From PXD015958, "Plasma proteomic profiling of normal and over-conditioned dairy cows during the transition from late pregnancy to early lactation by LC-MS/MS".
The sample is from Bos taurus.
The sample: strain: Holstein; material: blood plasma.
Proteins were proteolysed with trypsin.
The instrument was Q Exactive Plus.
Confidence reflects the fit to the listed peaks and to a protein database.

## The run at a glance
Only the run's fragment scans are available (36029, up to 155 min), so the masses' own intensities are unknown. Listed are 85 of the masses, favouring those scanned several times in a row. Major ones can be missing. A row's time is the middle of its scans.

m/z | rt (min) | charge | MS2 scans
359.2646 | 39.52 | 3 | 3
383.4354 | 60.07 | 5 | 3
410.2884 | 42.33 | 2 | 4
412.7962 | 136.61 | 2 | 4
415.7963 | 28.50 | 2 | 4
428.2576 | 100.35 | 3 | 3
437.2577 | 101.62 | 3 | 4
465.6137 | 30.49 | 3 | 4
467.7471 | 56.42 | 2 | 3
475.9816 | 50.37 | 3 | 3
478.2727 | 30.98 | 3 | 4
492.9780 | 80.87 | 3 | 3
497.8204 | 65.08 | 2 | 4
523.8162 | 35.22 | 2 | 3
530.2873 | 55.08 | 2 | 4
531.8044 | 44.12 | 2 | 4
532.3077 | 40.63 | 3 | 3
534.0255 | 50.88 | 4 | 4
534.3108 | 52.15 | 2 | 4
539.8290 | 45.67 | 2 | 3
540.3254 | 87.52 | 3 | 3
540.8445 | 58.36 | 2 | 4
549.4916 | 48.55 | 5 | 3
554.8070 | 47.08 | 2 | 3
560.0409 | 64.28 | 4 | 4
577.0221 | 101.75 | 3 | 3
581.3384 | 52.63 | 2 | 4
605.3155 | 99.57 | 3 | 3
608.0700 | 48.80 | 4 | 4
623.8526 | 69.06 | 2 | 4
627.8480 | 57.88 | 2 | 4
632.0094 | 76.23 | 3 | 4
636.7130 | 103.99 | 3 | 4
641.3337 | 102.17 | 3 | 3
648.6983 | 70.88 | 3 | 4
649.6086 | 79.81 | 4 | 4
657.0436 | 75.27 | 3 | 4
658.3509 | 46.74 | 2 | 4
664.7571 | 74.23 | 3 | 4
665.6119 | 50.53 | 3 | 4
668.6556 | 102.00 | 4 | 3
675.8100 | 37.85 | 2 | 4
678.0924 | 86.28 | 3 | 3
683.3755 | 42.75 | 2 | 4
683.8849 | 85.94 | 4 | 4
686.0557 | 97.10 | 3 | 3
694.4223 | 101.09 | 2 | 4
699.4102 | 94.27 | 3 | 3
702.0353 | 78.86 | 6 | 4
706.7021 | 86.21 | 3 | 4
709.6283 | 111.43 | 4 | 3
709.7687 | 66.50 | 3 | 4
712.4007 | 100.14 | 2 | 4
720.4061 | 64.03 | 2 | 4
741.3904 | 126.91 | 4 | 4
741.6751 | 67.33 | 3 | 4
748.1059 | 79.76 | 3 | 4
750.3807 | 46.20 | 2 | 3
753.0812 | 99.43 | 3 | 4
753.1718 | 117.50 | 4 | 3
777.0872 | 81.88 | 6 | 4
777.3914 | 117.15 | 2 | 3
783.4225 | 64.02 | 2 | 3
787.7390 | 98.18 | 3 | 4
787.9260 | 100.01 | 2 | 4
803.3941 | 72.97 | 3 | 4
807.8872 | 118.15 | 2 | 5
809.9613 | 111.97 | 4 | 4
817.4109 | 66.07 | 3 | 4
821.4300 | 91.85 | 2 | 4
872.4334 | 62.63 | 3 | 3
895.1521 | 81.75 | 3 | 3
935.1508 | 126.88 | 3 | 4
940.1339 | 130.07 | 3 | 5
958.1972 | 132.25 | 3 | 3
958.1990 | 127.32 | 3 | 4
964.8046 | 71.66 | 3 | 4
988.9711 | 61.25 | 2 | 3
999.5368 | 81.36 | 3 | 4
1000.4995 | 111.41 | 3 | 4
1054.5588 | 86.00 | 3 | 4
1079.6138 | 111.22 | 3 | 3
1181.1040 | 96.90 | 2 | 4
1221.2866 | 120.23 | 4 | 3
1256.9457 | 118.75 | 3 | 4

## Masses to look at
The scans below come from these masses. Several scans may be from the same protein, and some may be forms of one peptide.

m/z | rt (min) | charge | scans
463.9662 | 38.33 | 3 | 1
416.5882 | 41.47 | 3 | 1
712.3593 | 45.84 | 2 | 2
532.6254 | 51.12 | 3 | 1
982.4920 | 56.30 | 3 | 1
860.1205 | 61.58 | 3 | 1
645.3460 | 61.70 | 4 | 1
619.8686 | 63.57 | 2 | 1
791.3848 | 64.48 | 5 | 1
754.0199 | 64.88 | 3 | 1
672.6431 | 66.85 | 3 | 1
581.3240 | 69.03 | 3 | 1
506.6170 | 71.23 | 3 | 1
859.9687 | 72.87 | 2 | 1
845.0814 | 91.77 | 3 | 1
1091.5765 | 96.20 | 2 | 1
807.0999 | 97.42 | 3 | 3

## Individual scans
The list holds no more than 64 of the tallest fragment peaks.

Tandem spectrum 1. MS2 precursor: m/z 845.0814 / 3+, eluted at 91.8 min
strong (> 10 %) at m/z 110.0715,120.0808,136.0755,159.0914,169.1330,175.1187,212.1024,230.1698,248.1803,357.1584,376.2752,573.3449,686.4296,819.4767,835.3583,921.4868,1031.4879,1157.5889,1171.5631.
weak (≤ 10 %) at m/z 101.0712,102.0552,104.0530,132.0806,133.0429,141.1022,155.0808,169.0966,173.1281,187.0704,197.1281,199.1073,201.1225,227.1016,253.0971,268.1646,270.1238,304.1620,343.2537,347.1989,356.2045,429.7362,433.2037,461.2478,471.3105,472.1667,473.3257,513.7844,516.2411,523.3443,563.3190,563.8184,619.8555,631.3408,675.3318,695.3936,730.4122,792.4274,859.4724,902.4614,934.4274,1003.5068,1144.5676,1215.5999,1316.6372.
Peaks accounted for: immonium Q (101.0712); immonium E (102.0552); immonium C(cam) (133.0429); immonium W (159.0914); y1 (175.1187); whole tag (230.1698); y2 (304.1620); b1 (343.2537); int(PVC[+57.0215]) (357.1584); y3 (433.2037); b2 (471.3105); y8++ (516.2411); b3 (631.3408); y5 (675.3318); b4 (730.4122); y6 (835.3583); b6 (902.4614); y7 (934.4274); a7 (1003.5068); b7 (1031.4879); y9 (1144.5676); y10 (1215.5999); y11 (1316.6372)
Possible sequences: {"[+229.1629]-IQC[+57.0215]VDGEWTALPVC[+57.0215]IEEER": "99%"}
Source protein: Complement factor H (CFH, Q28085)

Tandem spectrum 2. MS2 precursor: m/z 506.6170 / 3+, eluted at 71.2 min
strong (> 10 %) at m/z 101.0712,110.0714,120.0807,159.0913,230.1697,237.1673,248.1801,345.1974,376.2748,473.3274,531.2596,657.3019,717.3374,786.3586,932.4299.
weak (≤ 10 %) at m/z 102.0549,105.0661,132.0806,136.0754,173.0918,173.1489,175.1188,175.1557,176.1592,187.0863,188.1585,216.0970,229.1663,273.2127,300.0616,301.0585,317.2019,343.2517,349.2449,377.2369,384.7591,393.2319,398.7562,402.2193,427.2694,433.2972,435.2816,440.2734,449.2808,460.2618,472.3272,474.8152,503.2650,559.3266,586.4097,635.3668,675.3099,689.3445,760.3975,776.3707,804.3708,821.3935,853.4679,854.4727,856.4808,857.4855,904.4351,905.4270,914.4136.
Peaks accounted for: immonium Q (101.0712); immonium E (102.0549); immonium W (159.0913); int(SQ) (216.0970); whole tag (230.1697); y2++ (237.1673); a1 (317.2019); b1 (345.1974); y1 (376.2748); b2 (402.2193); y2 (473.3274); a3 (503.2650); b3 (531.2596); y3 (586.4097); a4 (689.3445); b4 (717.3374); a5 (776.3707); b5-H2O (786.3586); b5 (804.3708); a6 (904.4351); b6-H2O (914.4136); b6 (932.4299)
Possible sequences: {"[+229.1629]-N[+0.9840]GEWSQLPK[+229.1629]": "99%"}
Source protein: Complement factor H (CFH, Q28085)

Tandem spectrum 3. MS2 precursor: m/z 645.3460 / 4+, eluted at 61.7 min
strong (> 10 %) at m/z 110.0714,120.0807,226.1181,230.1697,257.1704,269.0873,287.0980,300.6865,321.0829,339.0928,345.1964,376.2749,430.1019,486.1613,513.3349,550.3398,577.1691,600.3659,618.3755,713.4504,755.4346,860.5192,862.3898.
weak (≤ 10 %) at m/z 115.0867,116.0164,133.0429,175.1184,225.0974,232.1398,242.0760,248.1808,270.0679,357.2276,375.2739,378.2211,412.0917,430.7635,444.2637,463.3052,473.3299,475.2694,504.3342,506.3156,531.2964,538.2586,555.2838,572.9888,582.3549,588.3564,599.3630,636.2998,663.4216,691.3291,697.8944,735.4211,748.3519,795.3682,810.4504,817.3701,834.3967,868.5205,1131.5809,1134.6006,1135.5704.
Peaks accounted for: immonium H (110.0714); immonium C(cam) (133.0429); whole tag (230.1697); b1 (345.1964); y1 (376.2749); y4++ (378.2211); b2 (444.2637); y2 (504.3342); b3 (531.2964); y13+++ (572.9888); y3-H2O (600.3659); y3 (618.3755); b4 (691.3291); y10++ (697.8944); b5 (748.3519); y4 (755.4346); y12++ (810.4504); a6 (834.3967); b6 (862.3898); y5 (868.5205)
Possible sequences: {"[+229.1629]-DVSC[+57.0215]GNPPQVENAIIHNQK[+229.1629]": "90%"}
Source protein: Complement factor H (CFH, Q28085)

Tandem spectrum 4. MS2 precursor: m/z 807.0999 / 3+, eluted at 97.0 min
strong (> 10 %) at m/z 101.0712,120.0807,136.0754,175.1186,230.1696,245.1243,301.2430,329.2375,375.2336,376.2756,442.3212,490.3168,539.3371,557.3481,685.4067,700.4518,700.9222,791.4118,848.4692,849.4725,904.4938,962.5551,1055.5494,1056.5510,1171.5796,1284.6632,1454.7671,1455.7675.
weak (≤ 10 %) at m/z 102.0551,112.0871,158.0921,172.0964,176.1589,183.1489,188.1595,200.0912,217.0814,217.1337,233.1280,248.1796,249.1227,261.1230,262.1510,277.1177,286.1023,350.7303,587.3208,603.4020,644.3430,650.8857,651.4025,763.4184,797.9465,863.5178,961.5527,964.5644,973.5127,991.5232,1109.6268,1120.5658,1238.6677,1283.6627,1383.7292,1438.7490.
Peaks accounted for: immonium E (102.0551); immonium F (120.0807); immonium Y (136.0754); whole tag (230.1696); y4++ (350.7303); y1 (376.2756); y2 (490.3168); b3 (587.3208); y3 (603.4020); b4 (644.3430); y4 (700.4518); a5 (763.4184); b5 (791.4118); y5 (863.5178); b6 (904.4938); y6 (964.5644); b7-H2O (973.5127); b7 (991.5232); b8 (1120.5658)
Possible sequences: {"[+229.1629]-IEN[+0.9840]GFLSESTFTYPLNK[+229.1629]": "95%"}
Source protein: Complement factor H (CFH, Q28085)

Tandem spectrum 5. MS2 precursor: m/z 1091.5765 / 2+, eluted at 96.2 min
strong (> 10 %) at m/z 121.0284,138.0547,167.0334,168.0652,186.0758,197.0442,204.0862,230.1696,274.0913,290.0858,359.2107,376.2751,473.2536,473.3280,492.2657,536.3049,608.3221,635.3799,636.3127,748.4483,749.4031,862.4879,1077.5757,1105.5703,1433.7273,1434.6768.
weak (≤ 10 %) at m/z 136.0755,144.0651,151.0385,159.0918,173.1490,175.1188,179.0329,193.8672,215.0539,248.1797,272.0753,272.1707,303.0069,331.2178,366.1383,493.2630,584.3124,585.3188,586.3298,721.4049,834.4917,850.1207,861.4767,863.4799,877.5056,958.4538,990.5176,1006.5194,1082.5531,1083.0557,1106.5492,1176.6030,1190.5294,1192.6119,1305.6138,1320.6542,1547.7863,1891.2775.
Peaks accounted for: immonium Y (136.0755); whole tag (230.1696); a1 (331.2178); b1 (359.2107); y1 (376.2751); b2 (473.2536); y2 (536.3049); a3 (608.3221); y3 (635.3799); b3 (636.3127); a4 (721.4049); y4 (748.4483); b4 (749.4031); a5 (834.4917); b5 (862.4879); y5 (877.5056); y7 (1077.5757); prec-H2O++ (1082.5531); prec-NH3++ (1083.0557); b7 (1105.5703); b8 (1176.6030); y8 (1192.6119); y9 (1320.6542); y10 (1433.7273); b10 (1434.6768); b11 (1547.7863)
Possible sequences: {"[+229.1629]-ENYLIQDAEEIVC[+57.0215]K[+229.1629]": "99%"}
Source protein: Complement factor H (CFH, Q28085)

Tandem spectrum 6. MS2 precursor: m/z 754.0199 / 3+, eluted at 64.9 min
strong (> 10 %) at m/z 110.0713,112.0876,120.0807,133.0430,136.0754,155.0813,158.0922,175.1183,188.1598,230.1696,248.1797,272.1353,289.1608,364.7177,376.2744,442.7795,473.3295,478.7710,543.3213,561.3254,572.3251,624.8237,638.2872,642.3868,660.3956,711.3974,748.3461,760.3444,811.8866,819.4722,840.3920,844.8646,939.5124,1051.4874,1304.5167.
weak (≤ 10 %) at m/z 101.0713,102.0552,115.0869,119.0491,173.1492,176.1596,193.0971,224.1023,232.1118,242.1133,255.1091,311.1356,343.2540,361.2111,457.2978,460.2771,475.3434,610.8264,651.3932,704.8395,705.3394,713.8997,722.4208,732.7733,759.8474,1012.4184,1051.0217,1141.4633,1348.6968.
Peaks accounted for: immonium E (102.0552); immonium R-NH3 (112.0876); immonium C(cam) (133.0430); immonium Y (136.0754); y1-NH3 (158.0922); y1 (175.1183); whole tag (230.1696); y2-NH3 (272.1353); y2 (289.1608); y5-NH3++ (311.1356); b1 (343.2540); b4++ (364.7177); b2 (457.2978); b6++ (478.7710); b3 (572.3251); b8++ (624.8237); y5 (638.2872); b9++ (704.8395); b9++ 13C (705.3394); b4-NH3 (711.3974); prec-NH3+++ (748.3461); b11++ (811.8866); b12++ (840.3920); y13++ (844.8646); b6-NH3 (939.5124); y8 (1012.4184); y9 (1141.4633); y10 (1304.5167)
Possible sequences: {"[+229.1629]-LNDRLDYEC[+57.0215]VDGYENR": "99%"}
Source protein: Complement factor H (CFH, Q28085)

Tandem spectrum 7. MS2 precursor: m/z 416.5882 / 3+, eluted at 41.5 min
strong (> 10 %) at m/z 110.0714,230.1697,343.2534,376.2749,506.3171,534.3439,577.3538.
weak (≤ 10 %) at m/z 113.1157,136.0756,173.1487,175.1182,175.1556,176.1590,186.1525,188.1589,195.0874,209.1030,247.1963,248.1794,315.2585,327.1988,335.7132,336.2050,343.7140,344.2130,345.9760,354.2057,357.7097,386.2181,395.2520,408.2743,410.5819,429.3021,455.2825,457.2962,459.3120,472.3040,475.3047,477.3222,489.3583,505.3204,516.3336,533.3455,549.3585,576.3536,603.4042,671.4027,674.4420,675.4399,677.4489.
Peaks accounted for: immonium H (110.0714); immonium Y (136.0756); int(HG) (195.0874); int(AH) (209.1030); whole tag (230.1697); a1 (315.2585); y4-H2O++ (327.1988); y4++ (336.2050); b1 (343.2534); b4++ (357.7097); y1 (376.2749); b5++ (386.2181); prec-H2O+++ (410.5819); y2-H2O (459.3120); y2 (477.3222); b2 (506.3171); y3-H2O (516.3336); y3 (534.3439); a3 (549.3585); b3 (577.3538); y4 (671.4027)
Possible sequences: {"[+229.1629]-LYAHGTK[+229.1629]": "99%"}
Source protein: Complement factor H (CFH, Q28085)

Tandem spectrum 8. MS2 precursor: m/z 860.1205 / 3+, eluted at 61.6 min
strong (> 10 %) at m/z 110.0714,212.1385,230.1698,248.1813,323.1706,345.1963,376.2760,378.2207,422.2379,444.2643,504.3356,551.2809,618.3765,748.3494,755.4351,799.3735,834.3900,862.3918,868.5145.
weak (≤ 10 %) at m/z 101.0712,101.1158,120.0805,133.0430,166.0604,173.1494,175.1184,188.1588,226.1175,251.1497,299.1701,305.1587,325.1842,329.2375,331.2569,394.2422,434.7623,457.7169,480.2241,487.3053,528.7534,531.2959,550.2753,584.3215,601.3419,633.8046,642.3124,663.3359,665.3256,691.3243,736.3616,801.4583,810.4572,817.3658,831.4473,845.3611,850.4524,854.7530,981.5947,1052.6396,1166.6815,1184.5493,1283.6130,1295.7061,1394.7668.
Same neutral mass as scan 3, at another charge and at about the same time. Shared peaks include scan 3's b6, y1, y2, y3, y4, y4++, y5 and y12++.
Peaks accounted for: immonium Q (101.0712); immonium H (110.0714); immonium C(cam) (133.0430); int(PQ) (226.1175); whole tag (230.1698); int(IH) (251.1497); int(NAI) (299.1701); int(PPQ) (323.1706); int(PQV) (325.1842); b1 (345.1963); y1 (376.2760); y4++ (378.2207); int(PPQV) (422.2379); y5++ (434.7623); b2 (444.2643); y2-NH3 (487.3053); y2 (504.3356); b3 (531.2959); int(PPQVE) (551.2809); y3-NH3 (601.3419); y3 (618.3765); a4 (663.3359); int(PPQVEN) (665.3256); b4 (691.3243); b5 (748.3494); y4 (755.4351); y12-H2O++ (801.4583); y12++ (810.4572); a6 (834.3900); b6-NH3 (845.3611); b6 (862.3918); y5 (868.5145); y6 (981.5947); y7 (1052.6396); y8 (1166.6815); b9 (1184.5493); b10 (1283.6130)
Possible sequences: {"[+229.1629]-DVSC[+57.0215]GNPPQVENAIIHNQK[+229.1629]": "99%"}
Source protein: Complement factor H (CFH, Q28085)

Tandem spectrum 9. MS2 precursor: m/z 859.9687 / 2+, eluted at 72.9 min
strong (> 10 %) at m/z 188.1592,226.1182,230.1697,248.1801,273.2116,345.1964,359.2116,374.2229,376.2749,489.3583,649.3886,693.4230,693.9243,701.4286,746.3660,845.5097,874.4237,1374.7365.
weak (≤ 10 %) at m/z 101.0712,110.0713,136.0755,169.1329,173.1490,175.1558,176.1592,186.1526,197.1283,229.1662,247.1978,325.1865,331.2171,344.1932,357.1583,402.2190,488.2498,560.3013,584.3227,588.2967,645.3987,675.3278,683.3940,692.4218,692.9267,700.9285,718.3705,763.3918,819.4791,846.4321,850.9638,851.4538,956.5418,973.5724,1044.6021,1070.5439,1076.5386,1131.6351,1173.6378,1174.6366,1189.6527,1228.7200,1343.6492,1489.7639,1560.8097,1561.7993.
Peaks accounted for: immonium Q (101.0712); int(PV-CO) (169.1329); int(PV) (197.1283); int(QP) (226.1182); whole tag (230.1697); int(QPV) (325.1865); b1 (345.1964); int(PVC[+57.0215]) (357.1583); a2 (374.2229); y1 (376.2749); b2 (402.2190); y2 (489.3583); a3 (560.3013); b3 (588.2967); y3 (649.3886); b4 (675.3278); a5 (718.3705); b5 (746.3660); y5 (845.5097); a6 (846.4321); prec-H2O++ (850.9638); prec-NH3++ (851.4538); b6 (874.4237); y6-NH3 (956.5418); y6 (973.5724); y7 (1044.6021); b8 (1070.5439); y8 (1131.6351); b10 (1343.6492); y10 (1374.7365)
Possible sequences: {"[+229.1629]-N[+0.9840]GWSAQPVC[+57.0215]IK[+229.1629]": "99%"}
Source protein: Complement factor H (CFH, Q28085)

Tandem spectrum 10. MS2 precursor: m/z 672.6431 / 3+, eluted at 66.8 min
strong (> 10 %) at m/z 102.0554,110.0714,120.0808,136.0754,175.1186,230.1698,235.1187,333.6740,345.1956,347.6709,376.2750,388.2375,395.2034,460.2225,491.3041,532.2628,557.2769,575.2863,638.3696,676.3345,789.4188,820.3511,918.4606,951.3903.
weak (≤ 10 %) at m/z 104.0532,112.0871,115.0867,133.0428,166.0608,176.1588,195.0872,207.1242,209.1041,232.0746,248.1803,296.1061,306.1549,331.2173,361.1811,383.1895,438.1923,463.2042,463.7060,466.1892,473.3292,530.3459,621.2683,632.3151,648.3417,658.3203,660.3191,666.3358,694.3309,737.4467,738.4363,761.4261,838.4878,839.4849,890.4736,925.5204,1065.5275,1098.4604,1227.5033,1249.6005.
Peaks accounted for: immonium E (102.0554); immonium M (104.0532); immonium H (110.0714); immonium R-NH3 (112.0871); immonium F (120.0808); immonium C(cam) (133.0428); immonium Y (136.0754); y1 (175.1186); int(HG) (195.0872); whole tag (230.1698); b1 (331.2173); y3 (395.2034); y4 (532.2628); b3-H2O (557.2769); b3 (575.2863); a4 (648.3417); b4-H2O (658.3203); y5 (660.3191); b4 (676.3345); a5 (761.4261); b5 (789.4188); y6 (820.3511); b6 (918.4606); y7 (951.3903); b7 (1065.5275); y8 (1098.4604); y9 (1227.5033)
Possible sequences: {"[+229.1629]-TEDTIEFMC[+57.0215]QHGYR": "99%"}
Source protein: Complement factor H (CFH, Q28085)
Probably mixed in: [+229.1629]-DDPHAC[+57.0215]YSTVFDK[+229.1629]/3 at m/z 671.66, with y1 (376.2750); b2 (460.2225); y2 (491.3041); y3 (638.3696); b4 (694.3309); y5 (838.4878); y6 (925.5204)

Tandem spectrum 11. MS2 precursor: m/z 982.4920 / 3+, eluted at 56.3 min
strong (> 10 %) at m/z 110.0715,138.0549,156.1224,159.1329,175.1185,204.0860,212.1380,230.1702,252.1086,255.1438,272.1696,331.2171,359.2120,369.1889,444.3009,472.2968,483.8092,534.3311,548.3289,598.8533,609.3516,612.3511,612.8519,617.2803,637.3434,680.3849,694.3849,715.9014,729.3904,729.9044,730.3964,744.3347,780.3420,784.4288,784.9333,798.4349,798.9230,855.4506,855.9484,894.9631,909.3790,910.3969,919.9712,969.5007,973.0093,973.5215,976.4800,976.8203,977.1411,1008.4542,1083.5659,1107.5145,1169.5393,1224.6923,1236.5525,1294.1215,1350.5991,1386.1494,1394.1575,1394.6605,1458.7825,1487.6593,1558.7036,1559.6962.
Peaks accounted for: immonium H (110.0715); y1 (175.1185); whole tag (230.1702); int(HN) (252.1086); y2-NH3 (255.1438); y2 (272.1696); a1 (331.2171); b1 (359.2120); y3-NH3 (369.1889); a2 (444.3009); b2 (472.2968); b4++ (483.8092); b5++ (548.3289); b3 (609.3516); b6++ (612.8519); y5 (617.2803); b7++ (694.3849); b8++ (729.9044); y12++ (744.3347); y6 (780.3420); b9++ (798.4349); b10++ (855.4506); b10++ 13C (855.9484); y7 (909.3790); b11++ (919.9712); b12++ (969.5007); prec-H2O+++ (976.4800); prec-NH3+++ (976.8203); y8 (1008.4542); b14++ (1083.5659); y9 (1107.5145); b6 (1224.6923); y10 (1236.5525); y19++ (1294.1215); y11 (1350.5991); b8 (1458.7825); y12 (1487.6593); y13 (1558.7036); y13 13C (1559.6962)
Possible sequences: {"[+229.1629]-EIHK[+229.1629]EEYAHNEVVEYAC[+57.0215]NPR": "99%"}
Source protein: Complement factor H (CFH, Q28085)

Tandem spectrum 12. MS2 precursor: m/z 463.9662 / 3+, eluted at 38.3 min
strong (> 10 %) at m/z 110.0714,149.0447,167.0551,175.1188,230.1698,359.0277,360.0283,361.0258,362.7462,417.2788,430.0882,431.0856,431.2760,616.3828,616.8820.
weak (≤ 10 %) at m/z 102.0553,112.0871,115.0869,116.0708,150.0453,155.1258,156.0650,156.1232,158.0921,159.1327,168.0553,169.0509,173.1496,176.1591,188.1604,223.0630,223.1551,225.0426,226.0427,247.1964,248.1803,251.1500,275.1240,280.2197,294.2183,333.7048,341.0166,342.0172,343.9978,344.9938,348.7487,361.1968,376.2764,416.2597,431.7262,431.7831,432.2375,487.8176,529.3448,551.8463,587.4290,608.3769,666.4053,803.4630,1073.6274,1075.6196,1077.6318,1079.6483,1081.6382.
Peaks accounted for: immonium H (110.0714); immonium R-NH3 (112.0871); y1-NH3 (158.0921); y1 (175.1188); whole tag (230.1698); b1++ (294.2183); y5++ (333.7048); b2++ (362.7462); y3 (416.2597); b3++ (431.2760); b4++ (487.8176); y4 (529.3448); b5++ (551.8463); b1 (587.4290); y5 (666.4053); y6 (803.4630)
Possible sequences: {"[+229.1629]-K[+229.1629]HHIQLR": "99%"}
Source protein: Complement factor H (CFH, Q28085)

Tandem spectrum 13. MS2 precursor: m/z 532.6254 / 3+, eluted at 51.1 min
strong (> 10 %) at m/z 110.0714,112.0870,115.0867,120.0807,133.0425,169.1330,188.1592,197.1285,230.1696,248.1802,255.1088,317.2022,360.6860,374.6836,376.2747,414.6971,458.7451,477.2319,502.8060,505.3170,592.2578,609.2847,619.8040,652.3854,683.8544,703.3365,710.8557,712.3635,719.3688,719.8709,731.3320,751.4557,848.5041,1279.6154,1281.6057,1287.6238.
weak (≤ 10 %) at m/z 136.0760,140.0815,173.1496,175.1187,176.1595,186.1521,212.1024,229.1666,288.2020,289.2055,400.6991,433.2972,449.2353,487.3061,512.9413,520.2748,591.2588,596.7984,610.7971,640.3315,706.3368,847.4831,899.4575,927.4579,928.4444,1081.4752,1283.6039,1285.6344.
Peaks accounted for: immonium R-NH3 (112.0870); immonium F (120.0807); immonium C(cam) (133.0425); int(PV-CO) (169.1330); int(PV) (197.1285); whole tag (230.1696); a1 (289.2055); b1 (317.2022); b4++ (374.6836); y1 (376.2747); b5-NH3++ (414.6971); a2 (449.2353); b2 (477.2319); y2-H2O (487.3061); y6++ (502.8060); y2 (505.3170); b3 (592.2578); b8++ (610.7971); y8++ (640.3315); y3 (652.3854); b4-NH3 (731.3320); y4 (751.4557); y5 (848.5041); b6-NH3 (927.4579)
Possible sequences: {"[+229.1629]-SC[+57.0215]DRPVFEK[+229.1629]": "99%"}
Source protein: Complement factor H (CFH, Q28085)

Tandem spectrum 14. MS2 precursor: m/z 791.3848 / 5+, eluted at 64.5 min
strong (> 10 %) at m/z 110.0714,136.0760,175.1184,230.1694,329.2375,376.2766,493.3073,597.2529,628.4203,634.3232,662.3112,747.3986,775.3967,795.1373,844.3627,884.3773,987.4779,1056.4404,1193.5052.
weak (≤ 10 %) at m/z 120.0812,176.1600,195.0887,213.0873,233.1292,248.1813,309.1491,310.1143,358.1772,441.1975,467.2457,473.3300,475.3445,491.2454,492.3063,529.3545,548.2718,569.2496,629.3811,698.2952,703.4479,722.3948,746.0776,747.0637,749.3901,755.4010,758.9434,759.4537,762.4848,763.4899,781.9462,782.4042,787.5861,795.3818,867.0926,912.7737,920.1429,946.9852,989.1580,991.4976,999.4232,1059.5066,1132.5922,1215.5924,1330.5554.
Peaks accounted for: immonium H (110.0714); immonium F (120.0812); immonium Y (136.0760); y1 (175.1184); int(HG) (195.0887); int(PD) (213.0873); whole tag (230.1694); int(DHG) (310.1143); int(PPY) (358.1772); int(PDLD) (441.1975); b2 (491.2454); b3 (548.2718); y4 (569.2496); y10++ (597.2529); int(GDVK[+229.1629]) (629.3811); b4 (662.3112); y5 (698.2952); a5 (747.3986); b17+++ (755.4010); b5 (775.3967); prec-NH3^5 (787.5861); y14++ (844.3627); y21+++ (867.0926); y7 (884.3773); y22+++ (912.7737); b21+++ (920.1429); b7 (987.4779); y8 (999.4232); y9 (1056.4404); y26+++ (1059.5066); b17++ (1132.5922); y10 (1193.5052); b9 (1215.5924); y11 (1330.5554)
Possible sequences: {"[+229.1629]-TC[+57.0215]GNIPDLDHGDVK[+229.1629]PSVPPYHHGDSVEFSC[+57.0215]R selected as M+2": "99%"}
Source protein: Complement factor H (CFH, Q28085)

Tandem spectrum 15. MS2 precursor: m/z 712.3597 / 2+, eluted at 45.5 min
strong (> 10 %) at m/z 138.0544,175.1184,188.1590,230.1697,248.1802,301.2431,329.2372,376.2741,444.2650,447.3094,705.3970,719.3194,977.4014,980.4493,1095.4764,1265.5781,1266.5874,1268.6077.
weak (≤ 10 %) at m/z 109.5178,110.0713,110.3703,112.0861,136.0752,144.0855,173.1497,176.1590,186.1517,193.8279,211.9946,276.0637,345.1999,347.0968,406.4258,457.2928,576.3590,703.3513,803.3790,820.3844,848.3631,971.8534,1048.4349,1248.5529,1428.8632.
Peaks accounted for: whole tag (230.1697); a1 (301.2431); b1 (329.2372); y1 (376.2741); b2 (444.2650); y2 (447.3094); y3 (576.3590); prec-H2O++ (703.3513); y4 (705.3970); b4 (719.3194); b5 (848.3631); b6 (977.4014); y6 (980.4493); b7 (1048.4349); y7 (1095.4764)
Possible sequences: {"[+229.1629]-VDC[+57.0215]N[+0.9840]EEAK[+229.1629]": "99%"}
Source protein: Complement factor H (CFH, Q28085)

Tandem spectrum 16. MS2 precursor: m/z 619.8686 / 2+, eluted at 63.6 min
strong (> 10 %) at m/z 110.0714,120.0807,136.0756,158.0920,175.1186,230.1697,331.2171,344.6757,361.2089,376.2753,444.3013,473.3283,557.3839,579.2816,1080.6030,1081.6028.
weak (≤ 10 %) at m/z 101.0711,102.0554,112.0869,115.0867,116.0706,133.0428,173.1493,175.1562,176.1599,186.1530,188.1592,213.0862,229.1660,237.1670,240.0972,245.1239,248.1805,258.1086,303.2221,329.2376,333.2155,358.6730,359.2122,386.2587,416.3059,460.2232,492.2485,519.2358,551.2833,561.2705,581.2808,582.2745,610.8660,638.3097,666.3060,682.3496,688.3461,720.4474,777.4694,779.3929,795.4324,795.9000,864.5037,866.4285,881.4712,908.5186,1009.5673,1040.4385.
Peaks accounted for: immonium R-NH3 (112.0869); immonium Y (136.0756); y1-NH3 (158.0920); y1 (175.1186); whole tag (230.1697); y2-NH3 (245.1239); a1 (303.2221); b1 (331.2171); a2 (416.3059); b2 (444.3013); b3 (557.3839); prec-H2O++ (610.8660); y6 (682.3496); b4 (720.4474); b5 (777.4694); y7 (795.4324); b6 (864.5037); y8 (908.5186)
Possible sequences: {"[+229.1629]-TLIYGSLSR": "75%"}

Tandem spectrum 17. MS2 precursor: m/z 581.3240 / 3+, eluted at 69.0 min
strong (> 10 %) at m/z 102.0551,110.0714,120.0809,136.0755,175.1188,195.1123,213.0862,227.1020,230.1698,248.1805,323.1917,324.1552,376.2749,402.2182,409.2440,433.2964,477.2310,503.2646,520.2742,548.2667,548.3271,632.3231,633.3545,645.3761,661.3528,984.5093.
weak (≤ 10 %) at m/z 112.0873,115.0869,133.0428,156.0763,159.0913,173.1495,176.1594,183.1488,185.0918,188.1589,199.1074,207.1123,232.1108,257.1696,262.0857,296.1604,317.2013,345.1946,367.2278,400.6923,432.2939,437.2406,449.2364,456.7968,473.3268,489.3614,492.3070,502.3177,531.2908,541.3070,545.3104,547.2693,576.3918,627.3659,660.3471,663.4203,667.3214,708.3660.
Peaks accounted for: immonium E (102.0551); immonium C(cam) (133.0428); int(PN[+0.9840]-CO) (185.0918); int(PP) (195.1123); int(PE-CO) (199.1074); int(PN[+0.9840]) (213.0862); int(PE) (227.1020); whole tag (230.1698); b1 (317.2013); y4++ (323.1917); int(PPE) (324.1552); y1 (376.2749); y2 (433.2964); int(LPPE) (437.2406); a2 (449.2364); b2 (477.2310); a3 (520.2742); y8++ (541.3070); b3 (548.2667); y3 (548.3271); y4-H2O (627.3659); a4 (633.3545); y4 (645.3761); b4 (661.3528); b7 (984.5093)
Possible sequences: {"[+229.1629]-SC[+57.0215]ALPPELPN[+0.9840]GK[+229.1629]": "99%"}
Source protein: Complement factor H (CFH, Q28085)

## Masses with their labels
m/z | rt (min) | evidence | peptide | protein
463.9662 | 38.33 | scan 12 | [+229.1629]-K[+229.1629]HHIQLR | CFH
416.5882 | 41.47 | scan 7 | [+229.1629]-LYAHGTK[+229.1629] | CFH
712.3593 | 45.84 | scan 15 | [+229.1629]-VDC[+57.0215]N[+0.9840]EEAK[+229.1629] | CFH
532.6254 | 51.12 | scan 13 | [+229.1629]-SC[+57.0215]DRPVFEK[+229.1629] | CFH
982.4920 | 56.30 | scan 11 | [+229.1629]-EIHK[+229.1629]EEYAHNEVVEYAC[+57.0215]NPR | CFH
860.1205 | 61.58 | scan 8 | [+229.1629]-DVSC[+57.0215]GNPPQVENAIIHNQK[+229.1629] | CFH
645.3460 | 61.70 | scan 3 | [+229.1629]-DVSC[+57.0215]GNPPQVENAIIHNQK[+229.1629] | CFH
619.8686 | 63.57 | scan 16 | [+229.1629]-TLIYGSLSR (uncertain) | -
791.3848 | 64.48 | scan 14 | [+229.1629]-TC[+57.0215]GNIPDLDHGDVK[+229.1629]PSVPPYHHGDSVEFSC[+57.0215]R selected as M+2 | CFH
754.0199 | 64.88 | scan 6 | [+229.1629]-LNDRLDYEC[+57.0215]VDGYENR | CFH
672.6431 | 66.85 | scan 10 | [+229.1629]-TEDTIEFMC[+57.0215]QHGYR | CFH
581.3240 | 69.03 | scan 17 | [+229.1629]-SC[+57.0215]ALPPELPN[+0.9840]GK[+229.1629] | CFH
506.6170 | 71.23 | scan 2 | [+229.1629]-N[+0.9840]GEWSQLPK[+229.1629] | CFH
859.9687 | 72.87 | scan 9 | [+229.1629]-N[+0.9840]GWSAQPVC[+57.0215]IK[+229.1629] | CFH
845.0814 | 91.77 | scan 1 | [+229.1629]-IQC[+57.0215]VDGEWTALPVC[+57.0215]IEEER | CFH
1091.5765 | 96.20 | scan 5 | [+229.1629]-ENYLIQDAEEIVC[+57.0215]K[+229.1629] | CFH
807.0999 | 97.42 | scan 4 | [+229.1629]-IEN[+0.9840]GFLSESTFTYPLNK[+229.1629] | CFH

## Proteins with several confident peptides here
- Scans 1, 2, 3, 4, 5, 6, 7, 8, 9, 10, 11, 12, 13, 14, 15 and 17: 15 peptides of Complement factor H (CFH, Q28085). These scans cover residues 453-469, 495-514, 526-541, 628-639, 642-661, 670-719, 800-807, 841-854, 898-904, 1053-1071, 1161-1169, 1183-1189 and 1200-1213 of its 1236 residues.